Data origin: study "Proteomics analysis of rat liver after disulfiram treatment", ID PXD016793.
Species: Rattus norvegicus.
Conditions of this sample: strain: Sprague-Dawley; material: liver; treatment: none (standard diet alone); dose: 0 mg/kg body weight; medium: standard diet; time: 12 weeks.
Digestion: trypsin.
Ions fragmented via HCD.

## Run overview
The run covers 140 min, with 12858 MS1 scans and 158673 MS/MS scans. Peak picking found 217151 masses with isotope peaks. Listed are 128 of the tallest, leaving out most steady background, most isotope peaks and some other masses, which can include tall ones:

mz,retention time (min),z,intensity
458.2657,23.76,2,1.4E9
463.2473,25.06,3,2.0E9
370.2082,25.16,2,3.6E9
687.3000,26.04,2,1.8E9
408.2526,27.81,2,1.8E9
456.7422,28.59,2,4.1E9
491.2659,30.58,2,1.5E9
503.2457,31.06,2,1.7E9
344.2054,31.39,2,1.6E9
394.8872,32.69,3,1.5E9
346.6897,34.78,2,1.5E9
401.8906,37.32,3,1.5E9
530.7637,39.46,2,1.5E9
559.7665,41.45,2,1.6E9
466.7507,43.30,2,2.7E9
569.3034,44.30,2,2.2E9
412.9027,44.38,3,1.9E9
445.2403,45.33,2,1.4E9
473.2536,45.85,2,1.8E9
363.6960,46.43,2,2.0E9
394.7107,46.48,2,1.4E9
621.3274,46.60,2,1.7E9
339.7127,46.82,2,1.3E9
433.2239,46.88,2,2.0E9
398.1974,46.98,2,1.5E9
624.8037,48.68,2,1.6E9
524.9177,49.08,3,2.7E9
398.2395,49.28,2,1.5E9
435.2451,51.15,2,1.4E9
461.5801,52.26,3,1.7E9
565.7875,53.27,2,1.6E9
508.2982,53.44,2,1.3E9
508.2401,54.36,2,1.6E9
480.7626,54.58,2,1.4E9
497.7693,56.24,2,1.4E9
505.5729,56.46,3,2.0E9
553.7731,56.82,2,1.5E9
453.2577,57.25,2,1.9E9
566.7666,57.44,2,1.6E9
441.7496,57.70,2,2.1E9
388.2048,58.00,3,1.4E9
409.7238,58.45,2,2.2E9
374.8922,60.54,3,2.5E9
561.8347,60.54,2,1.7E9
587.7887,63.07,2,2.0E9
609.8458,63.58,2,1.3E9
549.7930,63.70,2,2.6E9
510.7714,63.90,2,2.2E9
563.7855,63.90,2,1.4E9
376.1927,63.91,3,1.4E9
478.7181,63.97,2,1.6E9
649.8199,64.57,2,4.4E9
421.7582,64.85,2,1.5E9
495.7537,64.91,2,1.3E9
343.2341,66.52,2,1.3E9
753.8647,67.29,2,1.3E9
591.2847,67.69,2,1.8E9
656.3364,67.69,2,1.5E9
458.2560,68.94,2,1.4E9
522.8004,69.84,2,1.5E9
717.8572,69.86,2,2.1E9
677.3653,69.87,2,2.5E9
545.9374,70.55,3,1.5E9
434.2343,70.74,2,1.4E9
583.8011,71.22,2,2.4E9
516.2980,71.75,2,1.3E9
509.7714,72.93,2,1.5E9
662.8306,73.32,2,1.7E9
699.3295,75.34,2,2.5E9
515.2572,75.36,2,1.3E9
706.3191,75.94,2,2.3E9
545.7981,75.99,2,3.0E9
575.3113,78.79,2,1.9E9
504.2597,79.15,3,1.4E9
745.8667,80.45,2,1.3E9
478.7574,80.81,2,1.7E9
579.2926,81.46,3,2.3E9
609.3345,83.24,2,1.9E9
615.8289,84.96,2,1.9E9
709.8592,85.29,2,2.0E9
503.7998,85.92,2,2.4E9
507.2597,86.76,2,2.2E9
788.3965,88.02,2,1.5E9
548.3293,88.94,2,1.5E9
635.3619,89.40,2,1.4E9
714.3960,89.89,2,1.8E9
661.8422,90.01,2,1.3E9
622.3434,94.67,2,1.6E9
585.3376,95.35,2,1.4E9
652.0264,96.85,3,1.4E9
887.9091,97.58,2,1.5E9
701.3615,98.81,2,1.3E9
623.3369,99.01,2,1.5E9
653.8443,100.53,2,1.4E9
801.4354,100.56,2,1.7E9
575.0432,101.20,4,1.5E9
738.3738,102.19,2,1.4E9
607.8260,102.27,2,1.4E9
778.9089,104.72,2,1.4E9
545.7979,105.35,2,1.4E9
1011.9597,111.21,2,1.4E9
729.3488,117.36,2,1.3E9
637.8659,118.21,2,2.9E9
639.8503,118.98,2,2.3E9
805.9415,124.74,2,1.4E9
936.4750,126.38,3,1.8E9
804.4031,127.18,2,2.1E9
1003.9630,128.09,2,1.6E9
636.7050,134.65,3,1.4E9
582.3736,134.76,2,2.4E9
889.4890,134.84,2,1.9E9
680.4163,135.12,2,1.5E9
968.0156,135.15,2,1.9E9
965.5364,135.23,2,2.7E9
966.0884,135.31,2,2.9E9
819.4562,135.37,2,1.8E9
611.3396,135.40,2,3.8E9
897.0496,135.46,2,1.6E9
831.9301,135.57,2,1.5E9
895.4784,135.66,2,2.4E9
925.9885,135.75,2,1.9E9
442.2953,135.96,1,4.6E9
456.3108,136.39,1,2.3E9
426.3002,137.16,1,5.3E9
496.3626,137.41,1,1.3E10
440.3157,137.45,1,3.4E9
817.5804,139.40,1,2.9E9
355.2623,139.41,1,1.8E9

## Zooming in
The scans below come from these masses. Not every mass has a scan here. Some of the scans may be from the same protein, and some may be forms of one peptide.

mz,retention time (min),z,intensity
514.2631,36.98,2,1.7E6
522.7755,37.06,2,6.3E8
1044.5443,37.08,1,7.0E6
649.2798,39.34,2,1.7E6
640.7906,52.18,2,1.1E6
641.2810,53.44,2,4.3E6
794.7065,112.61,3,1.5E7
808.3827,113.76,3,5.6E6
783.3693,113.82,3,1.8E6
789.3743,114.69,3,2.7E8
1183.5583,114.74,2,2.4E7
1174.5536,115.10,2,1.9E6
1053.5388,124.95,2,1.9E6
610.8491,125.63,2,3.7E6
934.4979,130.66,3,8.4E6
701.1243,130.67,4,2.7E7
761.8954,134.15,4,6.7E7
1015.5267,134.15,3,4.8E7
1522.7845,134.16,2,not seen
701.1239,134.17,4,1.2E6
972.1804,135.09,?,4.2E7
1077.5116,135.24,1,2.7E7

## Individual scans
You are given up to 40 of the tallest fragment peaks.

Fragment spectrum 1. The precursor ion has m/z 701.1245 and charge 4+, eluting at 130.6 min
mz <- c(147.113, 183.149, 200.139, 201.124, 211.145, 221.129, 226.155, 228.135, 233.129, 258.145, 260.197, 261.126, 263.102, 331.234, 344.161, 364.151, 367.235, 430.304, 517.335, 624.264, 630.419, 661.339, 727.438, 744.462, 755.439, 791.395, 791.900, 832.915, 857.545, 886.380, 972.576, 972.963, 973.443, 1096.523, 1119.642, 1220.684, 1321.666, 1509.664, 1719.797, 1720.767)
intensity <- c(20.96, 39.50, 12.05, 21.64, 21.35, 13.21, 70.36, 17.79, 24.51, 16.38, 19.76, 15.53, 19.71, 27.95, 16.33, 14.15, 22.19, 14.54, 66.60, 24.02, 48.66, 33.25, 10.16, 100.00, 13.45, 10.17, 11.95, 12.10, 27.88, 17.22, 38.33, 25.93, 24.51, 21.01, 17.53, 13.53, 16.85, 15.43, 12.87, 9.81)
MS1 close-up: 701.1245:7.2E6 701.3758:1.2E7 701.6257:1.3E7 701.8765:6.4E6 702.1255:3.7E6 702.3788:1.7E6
Assigned peaks: 147.113 y1, 260.197 y2, 331.234 y3, 430.304 y4, 517.335 y5, 630.419 y6, 744.462 y7, 857.545 y8, 972.576 y9, 1119.642 y10, 1220.684 y11, 226.155 b2, 1321.666 b11, 661.339 b11(2+), 791.395 b13(2+), 972.963 b16(2+), 727.438 y7-17, 832.915 b14-18(2+), 183.149 int. PL-28, 200.139 int. IN-28, 201.124 int. LS, 211.145 int. PL, 228.135 int. IN, 233.129 int. PY-28, 258.145 int. SVA, 261.126 int. PY, 263.102 int. FD, 364.151 int. TFD, 624.264 int. PYTFD, 791.900 b13(2+) isotope
Proposed sequence: PKPLPYLC[Carbamidomethyl]HSQPYTFDINLSVALK, 99%
From: Fumarylacetoacetase (Fah, P25093)

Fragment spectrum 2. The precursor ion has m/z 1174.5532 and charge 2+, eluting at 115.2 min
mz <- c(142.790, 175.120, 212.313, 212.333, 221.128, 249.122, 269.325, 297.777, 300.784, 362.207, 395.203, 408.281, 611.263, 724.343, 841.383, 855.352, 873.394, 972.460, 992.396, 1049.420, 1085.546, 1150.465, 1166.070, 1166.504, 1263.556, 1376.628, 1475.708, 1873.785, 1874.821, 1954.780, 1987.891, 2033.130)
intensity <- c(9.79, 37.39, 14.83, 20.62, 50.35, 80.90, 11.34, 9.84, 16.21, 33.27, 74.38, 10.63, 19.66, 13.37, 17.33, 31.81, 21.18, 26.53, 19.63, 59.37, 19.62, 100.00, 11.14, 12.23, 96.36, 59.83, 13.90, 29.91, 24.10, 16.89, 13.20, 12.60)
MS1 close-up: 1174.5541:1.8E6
Assigned peaks: 175.120 y1, 395.203 y3, 855.352 y7, 992.396 y8, 1049.420 y9, 1150.465 y10, 1263.556 y11, 1376.628 y12, 1475.708 y13, 1873.785 y17, 249.122 b2, 362.207 b3, 873.394 b8, 972.460 b9, 1085.546 b10, 221.128 a2
Proposed sequence: TFLLD[Dehydrated]GDEVIITGHC[Carbamidomethyl]QGDGYR, 40%; TFLLDGD[Dehydrated]EVIITGHC[Carbamidomethyl]QGDGYR, 40%; TFLLDGDE[Dehydrated]VIITGHC[Carbamidomethyl]QGDGYR, 10%
From: Fumarylacetoacetase (Fah, P25093)

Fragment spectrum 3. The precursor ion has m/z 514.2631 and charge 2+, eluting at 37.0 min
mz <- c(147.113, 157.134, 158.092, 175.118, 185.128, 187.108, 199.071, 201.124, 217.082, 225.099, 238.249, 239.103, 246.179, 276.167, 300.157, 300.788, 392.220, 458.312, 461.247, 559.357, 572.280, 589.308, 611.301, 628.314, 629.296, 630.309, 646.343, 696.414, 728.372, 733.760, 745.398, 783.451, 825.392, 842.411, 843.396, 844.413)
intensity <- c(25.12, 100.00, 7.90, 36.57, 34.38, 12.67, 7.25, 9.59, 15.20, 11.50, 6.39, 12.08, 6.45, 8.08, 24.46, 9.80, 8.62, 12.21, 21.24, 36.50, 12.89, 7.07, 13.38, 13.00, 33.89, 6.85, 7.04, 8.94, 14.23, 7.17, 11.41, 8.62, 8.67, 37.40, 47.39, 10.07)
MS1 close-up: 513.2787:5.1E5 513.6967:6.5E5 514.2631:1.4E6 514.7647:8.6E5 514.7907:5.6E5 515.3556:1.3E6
Assigned peaks: 175.118 y1, 276.167 y2, 461.247 y4, 572.280 y5, 629.296 y6, 728.372 y7, 843.396 y8, 185.128 b2, 300.157 b3, 158.092 y1-17, 825.392 y8-18, 157.134 a2
Proposed sequence: AIDVGQ[Ammonia-loss]GQTR, 65%
From: Fumarylacetoacetase (Fah, P25093), if the peptide is right

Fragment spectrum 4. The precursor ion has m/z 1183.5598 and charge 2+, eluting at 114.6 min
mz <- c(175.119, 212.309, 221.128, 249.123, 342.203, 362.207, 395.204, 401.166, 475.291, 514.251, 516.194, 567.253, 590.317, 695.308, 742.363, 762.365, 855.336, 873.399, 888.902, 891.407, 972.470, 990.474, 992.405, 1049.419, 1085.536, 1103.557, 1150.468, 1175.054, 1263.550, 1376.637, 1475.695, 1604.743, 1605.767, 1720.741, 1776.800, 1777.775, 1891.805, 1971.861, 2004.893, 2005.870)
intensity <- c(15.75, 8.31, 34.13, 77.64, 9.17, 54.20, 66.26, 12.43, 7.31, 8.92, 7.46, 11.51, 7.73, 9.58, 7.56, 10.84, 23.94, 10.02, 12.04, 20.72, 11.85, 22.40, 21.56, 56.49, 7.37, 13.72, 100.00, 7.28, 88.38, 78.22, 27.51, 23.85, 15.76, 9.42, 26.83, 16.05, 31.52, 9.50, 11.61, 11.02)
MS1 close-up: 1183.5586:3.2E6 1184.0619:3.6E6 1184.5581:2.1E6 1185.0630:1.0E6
Assigned peaks: 175.119 y1, 395.204 y3, 567.253 y5, 695.308 y6, 855.336 y7, 992.405 y8, 1049.419 y9, 1150.468 y10, 1263.550 y11, 1376.637 y12, 1475.695 y13, 1604.743 y14, 1776.800 y16, 888.902 y16(2+), 1891.805 y17, 2004.893 y18, 249.123 b2, 362.207 b3, 475.291 b4, 590.317 b5, 762.365 b7, 891.407 b8, 990.474 b9, 1103.557 b10, 873.399 b8-18, 972.470 b9-18, 1085.536 b10-18, 221.128 a2, 1175.054 p-17(2+), 342.203 int. LLD, 401.166 int. LDGD
Proposed sequence: TFLLDGDEVIITGHC[Carbamidomethyl]QGDGYR, 99%
From: Fumarylacetoacetase (Fah, P25093)

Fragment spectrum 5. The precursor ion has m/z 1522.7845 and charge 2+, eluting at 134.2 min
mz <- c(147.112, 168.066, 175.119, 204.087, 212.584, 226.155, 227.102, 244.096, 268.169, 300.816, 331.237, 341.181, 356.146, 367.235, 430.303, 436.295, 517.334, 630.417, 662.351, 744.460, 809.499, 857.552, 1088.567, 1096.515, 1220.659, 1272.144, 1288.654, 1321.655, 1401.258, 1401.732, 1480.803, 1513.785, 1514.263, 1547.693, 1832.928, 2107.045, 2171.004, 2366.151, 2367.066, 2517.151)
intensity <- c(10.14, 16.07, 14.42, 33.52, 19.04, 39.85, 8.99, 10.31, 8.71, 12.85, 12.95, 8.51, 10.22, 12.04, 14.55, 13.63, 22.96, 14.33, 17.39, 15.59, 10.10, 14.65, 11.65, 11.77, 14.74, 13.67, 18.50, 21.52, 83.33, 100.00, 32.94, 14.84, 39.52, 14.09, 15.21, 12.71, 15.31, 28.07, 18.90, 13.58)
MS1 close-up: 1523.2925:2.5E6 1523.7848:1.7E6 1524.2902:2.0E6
Relative to scan 1, the neutral mass is about 243.09 Da heavier. The peaks in common include that scan's y1, y3, y4, y5, y6, y7 and y8.
Assigned peaks: 147.112 y1, 331.237 y3, 430.303 y4, 517.334 y5, 630.417 y6, 744.460 y7, 857.552 y8, 1480.803 y13, 1832.928 y16, 2366.151 y20, 1288.654 y22(2+), 1401.258 y24(2+), 244.096 b2, 662.351 b6-17, 2171.004 b18-17, 1513.785 p-18(2+), 1514.263 p-17(2+), 226.155 int. PK, 341.181 int. DPK, 436.295 int. PKPL
Proposed sequence: QDPKPLPYLC[Carbamidomethyl]HSQPYTFDINLSVALK, 90%
From: Fumarylacetoacetase (Fah, P25093)

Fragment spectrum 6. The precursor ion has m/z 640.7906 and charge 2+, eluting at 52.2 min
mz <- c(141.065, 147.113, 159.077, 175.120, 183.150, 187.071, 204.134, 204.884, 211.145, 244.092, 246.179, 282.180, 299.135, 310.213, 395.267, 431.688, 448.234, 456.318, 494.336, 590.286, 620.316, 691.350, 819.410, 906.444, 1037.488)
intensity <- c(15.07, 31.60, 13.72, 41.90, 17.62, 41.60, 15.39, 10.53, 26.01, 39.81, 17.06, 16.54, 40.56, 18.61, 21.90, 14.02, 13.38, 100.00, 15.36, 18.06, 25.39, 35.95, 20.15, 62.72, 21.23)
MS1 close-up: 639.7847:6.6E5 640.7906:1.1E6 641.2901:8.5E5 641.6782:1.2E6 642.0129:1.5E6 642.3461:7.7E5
Assigned peaks: 175.120 y1, 448.234 y3, 620.316 y5, 691.350 y6, 819.410 y7, 906.444 y8, 1037.488 y9, 187.071 b2, 244.092 b3, 159.077 a2
Proposed sequence: GEGMSQAATIC[Carbamidomethyl]R, 99%
From: Fumarylacetoacetase (Fah, P25093)

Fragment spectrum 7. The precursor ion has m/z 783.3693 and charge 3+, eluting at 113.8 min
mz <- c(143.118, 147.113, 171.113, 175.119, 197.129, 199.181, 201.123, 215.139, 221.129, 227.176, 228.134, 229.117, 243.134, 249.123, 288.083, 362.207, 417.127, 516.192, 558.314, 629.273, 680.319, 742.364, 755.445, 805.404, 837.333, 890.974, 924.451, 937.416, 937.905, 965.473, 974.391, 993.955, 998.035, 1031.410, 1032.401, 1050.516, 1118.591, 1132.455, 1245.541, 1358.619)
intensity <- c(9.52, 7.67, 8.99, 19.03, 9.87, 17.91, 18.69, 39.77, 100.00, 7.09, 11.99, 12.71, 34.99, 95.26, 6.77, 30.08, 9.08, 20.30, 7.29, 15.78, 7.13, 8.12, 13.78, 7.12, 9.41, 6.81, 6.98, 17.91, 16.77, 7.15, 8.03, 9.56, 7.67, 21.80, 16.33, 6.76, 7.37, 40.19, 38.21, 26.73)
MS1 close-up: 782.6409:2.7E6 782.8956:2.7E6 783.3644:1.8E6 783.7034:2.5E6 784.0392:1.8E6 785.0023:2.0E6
Relative to scan 4, the neutral mass is about 18.02 Da lighter. The peaks in common include scan 4's b2, b3 and y1. Moved by the same mass: that scan's y7 to 837.333, y8 to 974.391, y9 to 1031.410, y10 to 1132.455, y11 to 1245.541.
Assigned peaks: 175.119 y1, 837.333 y7, 974.391 y8, 1031.410 y9, 1132.455 y10, 1245.541 y11, 1358.619 y12, 937.416 y17(2+), 993.955 y18(2+), 249.123 b2, 362.207 b3, 221.129 a2, 197.129 int. IT-18, 199.181 int. LL-28, 201.123 int. LD-28, 215.139 int. IT, 227.176 int. LL, 229.117 int. LD, 288.083 int. DGD, 417.127 int. DGDE
Proposed sequence: TFLLDGDEVIITGHC[Carbamidomethyl]QGD[Dehydrated]GYR, 85%
From: Fumarylacetoacetase (Fah, P25093)

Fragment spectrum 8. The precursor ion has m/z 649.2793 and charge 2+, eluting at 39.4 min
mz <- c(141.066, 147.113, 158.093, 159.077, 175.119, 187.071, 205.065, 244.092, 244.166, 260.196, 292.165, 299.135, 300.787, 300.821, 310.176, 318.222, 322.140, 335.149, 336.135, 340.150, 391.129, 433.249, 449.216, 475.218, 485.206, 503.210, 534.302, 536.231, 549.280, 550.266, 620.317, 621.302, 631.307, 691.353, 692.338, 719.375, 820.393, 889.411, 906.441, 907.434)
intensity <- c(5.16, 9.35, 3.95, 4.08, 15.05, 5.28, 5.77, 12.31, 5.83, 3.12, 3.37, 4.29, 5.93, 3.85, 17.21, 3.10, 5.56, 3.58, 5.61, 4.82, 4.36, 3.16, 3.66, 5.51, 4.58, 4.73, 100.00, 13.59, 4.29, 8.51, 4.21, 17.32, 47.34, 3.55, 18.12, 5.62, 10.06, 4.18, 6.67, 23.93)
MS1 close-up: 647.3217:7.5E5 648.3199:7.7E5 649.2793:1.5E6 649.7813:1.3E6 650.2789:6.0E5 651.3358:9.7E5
Against scan 6, this peptide measures about 16.98 Da heavier. The peaks in common include that scan's b2, b3, y1, y5 and y6.
Assigned peaks: 175.119 y1, 335.149 y2, 549.280 y4, 620.317 y5, 691.353 y6, 820.393 y7, 907.434 y8, 187.071 b2, 244.092 b3, 391.129 b4, 158.093 y1-17, 889.411 y8-18, 159.077 a2
Proposed sequence: GEGM[Oxidation]SQ[Deamidated]AATIC[Carbamidomethyl]R, 85%
From: Fumarylacetoacetase (Fah, P25093)

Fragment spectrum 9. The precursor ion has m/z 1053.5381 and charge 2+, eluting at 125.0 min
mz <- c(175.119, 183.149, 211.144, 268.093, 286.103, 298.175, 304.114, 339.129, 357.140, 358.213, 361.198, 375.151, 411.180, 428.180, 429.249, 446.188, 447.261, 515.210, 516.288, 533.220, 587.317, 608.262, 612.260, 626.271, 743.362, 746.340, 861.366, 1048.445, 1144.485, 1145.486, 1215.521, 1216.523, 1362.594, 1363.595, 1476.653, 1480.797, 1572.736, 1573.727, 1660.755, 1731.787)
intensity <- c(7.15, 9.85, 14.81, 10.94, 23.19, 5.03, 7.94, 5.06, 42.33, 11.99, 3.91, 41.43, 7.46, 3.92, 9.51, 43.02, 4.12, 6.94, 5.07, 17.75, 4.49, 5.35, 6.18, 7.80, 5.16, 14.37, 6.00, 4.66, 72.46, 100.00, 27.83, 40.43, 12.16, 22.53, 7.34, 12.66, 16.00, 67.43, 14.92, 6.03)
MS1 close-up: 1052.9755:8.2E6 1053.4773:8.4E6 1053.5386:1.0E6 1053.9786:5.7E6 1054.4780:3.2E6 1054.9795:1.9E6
Assigned peaks: 1480.797 y13, 411.180 b3, 626.271 b5, 1476.653 b12, 608.262 b5-18
Proposed sequence: LC[Carbamidomethyl]HSQPYTFDINLSVALK, 60%
From: Fumarylacetoacetase (Fah, P25093), if the peptide is right

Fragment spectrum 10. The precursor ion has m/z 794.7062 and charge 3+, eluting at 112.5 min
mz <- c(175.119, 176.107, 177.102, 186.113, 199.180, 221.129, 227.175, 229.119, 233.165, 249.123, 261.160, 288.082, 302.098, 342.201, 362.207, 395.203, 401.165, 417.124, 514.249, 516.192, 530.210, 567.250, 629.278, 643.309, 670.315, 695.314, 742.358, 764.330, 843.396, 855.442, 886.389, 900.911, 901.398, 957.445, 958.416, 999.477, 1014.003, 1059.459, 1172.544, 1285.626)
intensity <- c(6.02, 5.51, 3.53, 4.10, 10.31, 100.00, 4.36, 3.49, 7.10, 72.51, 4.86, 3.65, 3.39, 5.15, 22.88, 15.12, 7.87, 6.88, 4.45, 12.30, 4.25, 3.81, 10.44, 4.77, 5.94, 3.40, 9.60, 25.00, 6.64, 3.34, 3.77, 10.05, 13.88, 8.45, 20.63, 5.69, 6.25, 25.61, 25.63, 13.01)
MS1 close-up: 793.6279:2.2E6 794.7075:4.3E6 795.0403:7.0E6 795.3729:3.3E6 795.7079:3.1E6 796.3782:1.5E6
Assigned peaks: 175.119 y1, 395.203 y3, 567.250 y5, 695.314 y6, 249.123 b2, 362.207 b3, 221.129 a2, 199.180 int. LL-28, 227.175 int. LL, 229.119 int. LD, 233.165 int. FL-28, 261.160 int. FL, 288.082 int. DGD, 302.098 int. GDE, 342.201 int. LLD, 401.165 int. LDGD, 417.124 int. DGDE
Proposed sequence: TFLLDGDEVIITGH[Oxidation]C[Carbamidomethyl]QGDGYR, 35%
From: Fumarylacetoacetase (Fah, P25093), if the peptide is right

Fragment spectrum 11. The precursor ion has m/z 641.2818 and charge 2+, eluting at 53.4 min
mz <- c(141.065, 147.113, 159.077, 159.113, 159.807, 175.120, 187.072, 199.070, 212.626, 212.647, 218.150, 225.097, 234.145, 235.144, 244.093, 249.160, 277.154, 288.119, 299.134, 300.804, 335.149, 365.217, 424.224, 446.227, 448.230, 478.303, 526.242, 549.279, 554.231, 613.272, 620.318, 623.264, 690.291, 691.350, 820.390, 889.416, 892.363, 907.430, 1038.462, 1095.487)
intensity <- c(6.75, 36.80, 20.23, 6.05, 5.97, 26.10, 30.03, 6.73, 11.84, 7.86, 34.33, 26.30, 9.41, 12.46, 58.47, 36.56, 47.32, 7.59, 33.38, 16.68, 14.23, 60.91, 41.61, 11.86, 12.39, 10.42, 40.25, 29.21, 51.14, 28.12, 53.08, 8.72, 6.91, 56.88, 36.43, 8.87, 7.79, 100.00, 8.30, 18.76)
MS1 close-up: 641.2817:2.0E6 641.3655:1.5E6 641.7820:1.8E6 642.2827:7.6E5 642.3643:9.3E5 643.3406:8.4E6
Against scan 6, the neutral mass is about 0.98 Da heavier. Recurring here: scan 6's b2, b3, y1, y3, y5 and y6. Shifted by that mass: that scan's y7 to 820.390, y8 to 907.430, y9 to 1038.462.
Assigned peaks: 175.120 y1, 335.149 y2, 448.230 y3, 549.279 y4, 620.318 y5, 691.350 y6, 820.390 y7, 907.430 y8, 1038.462 y9, 1095.487 y10, 187.072 b2, 244.093 b3, 889.416 y8-18, 159.077 a2, 288.119 int. SQ[Deamidated]A
Proposed sequence: GEGMSQ[Deamidated]AATIC[Carbamidomethyl]R, 99%
From: Fumarylacetoacetase (Fah, P25093)

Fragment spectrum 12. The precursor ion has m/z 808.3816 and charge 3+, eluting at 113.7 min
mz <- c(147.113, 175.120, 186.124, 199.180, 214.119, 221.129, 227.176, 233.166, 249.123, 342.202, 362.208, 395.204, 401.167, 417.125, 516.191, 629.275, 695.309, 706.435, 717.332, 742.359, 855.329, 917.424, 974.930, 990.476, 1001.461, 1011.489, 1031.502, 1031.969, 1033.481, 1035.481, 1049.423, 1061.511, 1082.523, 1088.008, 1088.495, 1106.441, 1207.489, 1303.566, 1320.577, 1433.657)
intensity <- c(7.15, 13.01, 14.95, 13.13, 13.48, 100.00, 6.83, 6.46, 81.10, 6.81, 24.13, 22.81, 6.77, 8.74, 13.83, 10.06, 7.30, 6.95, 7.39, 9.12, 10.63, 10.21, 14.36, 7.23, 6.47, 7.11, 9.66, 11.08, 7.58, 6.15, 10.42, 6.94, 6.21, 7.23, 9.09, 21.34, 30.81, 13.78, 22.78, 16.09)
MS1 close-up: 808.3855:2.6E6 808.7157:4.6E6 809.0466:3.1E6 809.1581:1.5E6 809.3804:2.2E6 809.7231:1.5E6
Relative to scan 4, this peptide measures about 57.02 Da heavier. Recurring here: that scan's b2, b3, b9, y1, y3 and y6. Shifted by that mass: that scan's y8 to 1049.423, y9 to 1106.441, y10 to 1207.489, y11 to 1320.577, y12 to 1433.657.
Assigned peaks: 175.120 y1, 395.204 y3, 695.309 y6, 1049.423 y8, 1106.441 y9, 1207.489 y10, 1320.577 y11, 1433.657 y12, 717.332 y12(2+), 974.930 y17(2+), 1088.008 y19(2+), 249.123 b2, 362.208 b3, 990.476 b9, 221.129 a2, 199.180 int. LL-28, 227.176 int. LL, 342.202 int. LLD, 401.167 int. LDGD, 417.125 int. DGDE
Proposed sequence: TFLLDGDEVIITGH[Carbamidomethyl]C[Carbamidomethyl]QGDGYR, 90%
From: Fumarylacetoacetase (Fah, P25093)

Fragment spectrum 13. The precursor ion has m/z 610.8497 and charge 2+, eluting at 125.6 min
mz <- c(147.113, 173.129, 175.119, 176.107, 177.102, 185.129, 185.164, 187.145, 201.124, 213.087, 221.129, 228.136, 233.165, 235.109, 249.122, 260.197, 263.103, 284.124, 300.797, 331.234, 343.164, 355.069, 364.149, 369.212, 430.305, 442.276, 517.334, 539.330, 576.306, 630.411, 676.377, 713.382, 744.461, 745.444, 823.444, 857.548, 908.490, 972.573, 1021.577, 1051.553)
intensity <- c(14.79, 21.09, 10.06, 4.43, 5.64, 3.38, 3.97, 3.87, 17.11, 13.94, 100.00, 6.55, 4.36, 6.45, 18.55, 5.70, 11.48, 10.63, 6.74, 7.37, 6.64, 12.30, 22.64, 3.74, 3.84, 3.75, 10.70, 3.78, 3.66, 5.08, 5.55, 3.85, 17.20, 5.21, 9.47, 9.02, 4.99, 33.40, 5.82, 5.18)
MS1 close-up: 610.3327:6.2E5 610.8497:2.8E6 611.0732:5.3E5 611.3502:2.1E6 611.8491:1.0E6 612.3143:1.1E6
Relative to scan 1, this peptide measures about 1580.78 Da lighter. The peaks in common include that scan's y2, y3, y4, y5, y6, y7, y8 and y9.
Assigned peaks: 147.113 y1, 260.197 y2, 331.234 y3, 430.305 y4, 517.334 y5, 630.411 y6, 744.461 y7, 857.548 y8, 972.573 y9, 249.122 b2, 364.149 b3, 221.129 a2, 173.129 int. LS-28, 185.129 int. AL, 201.124 int. LS, 228.136 int. IN, 235.109 int. FD-28, 263.103 int. FD, 343.164 int. DIN
Proposed sequence: TFDINLSVALK, 99%
From: Fumarylacetoacetase (Fah, P25093)

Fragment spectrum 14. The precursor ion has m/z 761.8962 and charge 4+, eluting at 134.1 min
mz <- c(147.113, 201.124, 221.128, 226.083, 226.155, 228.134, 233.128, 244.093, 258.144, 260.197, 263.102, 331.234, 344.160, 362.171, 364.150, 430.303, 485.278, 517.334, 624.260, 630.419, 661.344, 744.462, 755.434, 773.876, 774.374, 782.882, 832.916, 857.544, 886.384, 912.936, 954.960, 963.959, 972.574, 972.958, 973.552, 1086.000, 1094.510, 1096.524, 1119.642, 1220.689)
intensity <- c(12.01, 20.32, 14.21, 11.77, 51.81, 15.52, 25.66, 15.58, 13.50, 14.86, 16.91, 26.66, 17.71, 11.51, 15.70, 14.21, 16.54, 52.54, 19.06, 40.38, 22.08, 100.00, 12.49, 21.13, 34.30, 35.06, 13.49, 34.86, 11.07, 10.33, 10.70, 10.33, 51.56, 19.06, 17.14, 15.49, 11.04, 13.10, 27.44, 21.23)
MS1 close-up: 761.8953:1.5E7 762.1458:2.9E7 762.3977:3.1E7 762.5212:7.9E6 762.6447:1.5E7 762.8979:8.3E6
The same neutral mass as scan 5, at another charge and at about the same time. Shared peaks include that scan's b2, y1, y3, y4, y5, y6, y7 and y8.
Assigned peaks: 147.113 y1, 260.197 y2, 331.234 y3, 430.303 y4, 517.334 y5, 630.419 y6, 744.462 y7, 857.544 y8, 972.574 y9, 1119.642 y10, 1220.689 y11, 244.093 b2, 782.882 b13(2+), 912.936 b15(2+), 1094.510 b18(2+), 226.083 b2-18, 773.876 b13-18(2+), 774.374 b13-17(2+), 954.960 b16-17(2+), 1086.000 b18-17(2+), 201.124 int. LS, 226.155 int. PK, 228.134 int. IN, 258.144 int. SVA, 263.102 int. FD, 344.160 int. PYT-18, 362.171 int. PYT, 364.150 int. TFD
Proposed sequence: QDPKPLPYLC[Carbamidomethyl]HSQPYTFDINLSVALK, 99%
From: Fumarylacetoacetase (Fah, P25093)

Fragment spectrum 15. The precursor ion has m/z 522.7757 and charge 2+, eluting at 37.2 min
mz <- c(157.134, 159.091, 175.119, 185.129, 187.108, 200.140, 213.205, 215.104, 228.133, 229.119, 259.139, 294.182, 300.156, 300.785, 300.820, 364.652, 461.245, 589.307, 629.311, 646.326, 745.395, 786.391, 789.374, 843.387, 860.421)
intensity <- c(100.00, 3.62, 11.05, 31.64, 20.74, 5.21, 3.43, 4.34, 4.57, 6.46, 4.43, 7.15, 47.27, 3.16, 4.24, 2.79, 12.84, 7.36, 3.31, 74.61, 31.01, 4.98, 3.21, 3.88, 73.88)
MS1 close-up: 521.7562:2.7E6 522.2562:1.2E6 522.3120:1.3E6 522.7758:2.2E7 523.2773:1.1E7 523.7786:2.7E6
Assigned peaks: 175.119 y1, 461.245 y4, 589.307 y5, 646.326 y6, 745.395 y7, 860.421 y8, 185.129 b2, 300.156 b3, 259.139 y2-17, 843.387 y8-17, 157.134 a2, 187.108 int. DV-28, 215.104 int. DV, 229.119 int. ID
Proposed sequence: AIDVGQGQTR, 99%
From: Fumarylacetoacetase (Fah, P25093)

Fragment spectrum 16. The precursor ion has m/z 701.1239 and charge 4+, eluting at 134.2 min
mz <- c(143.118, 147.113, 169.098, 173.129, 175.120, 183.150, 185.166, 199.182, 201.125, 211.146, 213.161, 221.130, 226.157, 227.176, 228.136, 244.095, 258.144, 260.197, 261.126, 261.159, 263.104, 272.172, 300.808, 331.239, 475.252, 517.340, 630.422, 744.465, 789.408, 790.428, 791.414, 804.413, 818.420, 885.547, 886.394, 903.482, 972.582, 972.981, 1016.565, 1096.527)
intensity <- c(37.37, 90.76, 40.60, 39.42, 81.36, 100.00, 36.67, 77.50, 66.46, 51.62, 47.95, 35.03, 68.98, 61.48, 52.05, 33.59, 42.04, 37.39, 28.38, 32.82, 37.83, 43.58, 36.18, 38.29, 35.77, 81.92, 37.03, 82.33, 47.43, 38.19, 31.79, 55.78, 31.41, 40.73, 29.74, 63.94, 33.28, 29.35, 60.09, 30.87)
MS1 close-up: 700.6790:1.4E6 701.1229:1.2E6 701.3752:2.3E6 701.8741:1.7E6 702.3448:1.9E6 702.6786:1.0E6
Same precursor as scan 1, but 4 min later. Recurring here: that scan's b16(2+), y1, y2, y3, y5, y6, y7 and y9.
Assigned peaks: 147.113 y1, 260.197 y2, 331.239 y3, 517.340 y5, 630.422 y6, 744.465 y7, 972.582 y9, 789.408 y20(3+), 226.157 b2, 791.414 b13(2+), 972.981 b16(2+)
Proposed sequence: PKPLPYLC[Carbamidomethyl]HSQPYTFDINLSVALK, 90%
From: Fumarylacetoacetase (Fah, P25093)

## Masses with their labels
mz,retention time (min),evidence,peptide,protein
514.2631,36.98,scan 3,AIDVGQ[Ammonia-loss]GQTR (uncertain),"Fah, if the peptide is right"
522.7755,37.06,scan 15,AIDVGQGQTR,Fah
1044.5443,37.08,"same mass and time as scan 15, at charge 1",AIDVGQGQTR,Fah
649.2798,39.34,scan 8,GEGM[Oxidation]SQ[Deamidated]AATIC[Carbamidomethyl]R,Fah
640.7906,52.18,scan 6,GEGMSQAATIC[Carbamidomethyl]R,Fah
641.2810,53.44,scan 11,GEGMSQ[Deamidated]AATIC[Carbamidomethyl]R,Fah
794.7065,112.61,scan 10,TFLLDGDEVIITGH[Oxidation]C[Carbamidomethyl]QGDGYR (only a guess),"Fah, if the peptide is right"
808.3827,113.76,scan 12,TFLLDGDEVIITGH[Carbamidomethyl]C[Carbamidomethyl]QGDGYR,Fah
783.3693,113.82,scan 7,TFLLDGDEVIITGHC[Carbamidomethyl]QGD[Dehydrated]GYR,Fah
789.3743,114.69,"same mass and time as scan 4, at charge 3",TFLLDGDEVIITGHC[Carbamidomethyl]QGDGYR,Fah
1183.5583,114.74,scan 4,TFLLDGDEVIITGHC[Carbamidomethyl]QGDGYR,Fah
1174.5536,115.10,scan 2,TFLLD[Dehydrated]GDEVIITGHC[Carbamidomethyl]QGDGYR (site uncertain),Fah
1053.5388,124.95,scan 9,LC[Carbamidomethyl]HSQPYTFDINLSVALK (uncertain),"Fah, if the peptide is right"
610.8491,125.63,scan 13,TFDINLSVALK,Fah
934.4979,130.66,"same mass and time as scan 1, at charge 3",PKPLPYLC[Carbamidomethyl]HSQPYTFDINLSVALK,Fah
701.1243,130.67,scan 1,PKPLPYLC[Carbamidomethyl]HSQPYTFDINLSVALK,Fah
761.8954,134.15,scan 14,QDPKPLPYLC[Carbamidomethyl]HSQPYTFDINLSVALK,Fah
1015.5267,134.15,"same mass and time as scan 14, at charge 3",QDPKPLPYLC[Carbamidomethyl]HSQPYTFDINLSVALK,Fah
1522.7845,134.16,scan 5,QDPKPLPYLC[Carbamidomethyl]HSQPYTFDINLSVALK,Fah
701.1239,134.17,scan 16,PKPLPYLC[Carbamidomethyl]HSQPYTFDINLSVALK,Fah
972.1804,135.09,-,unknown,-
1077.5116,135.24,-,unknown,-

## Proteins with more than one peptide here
- Scans 1, 2, 4, 5, 6, 7, 8, 11, 12, 13, 14, 15 and 16: 6 peptides of Fumarylacetoacetase (Fah, P25093). These scans cover residues 279-316 and 372-402 of its 419 residues. Scans 3, 9 and 10 may belong here too.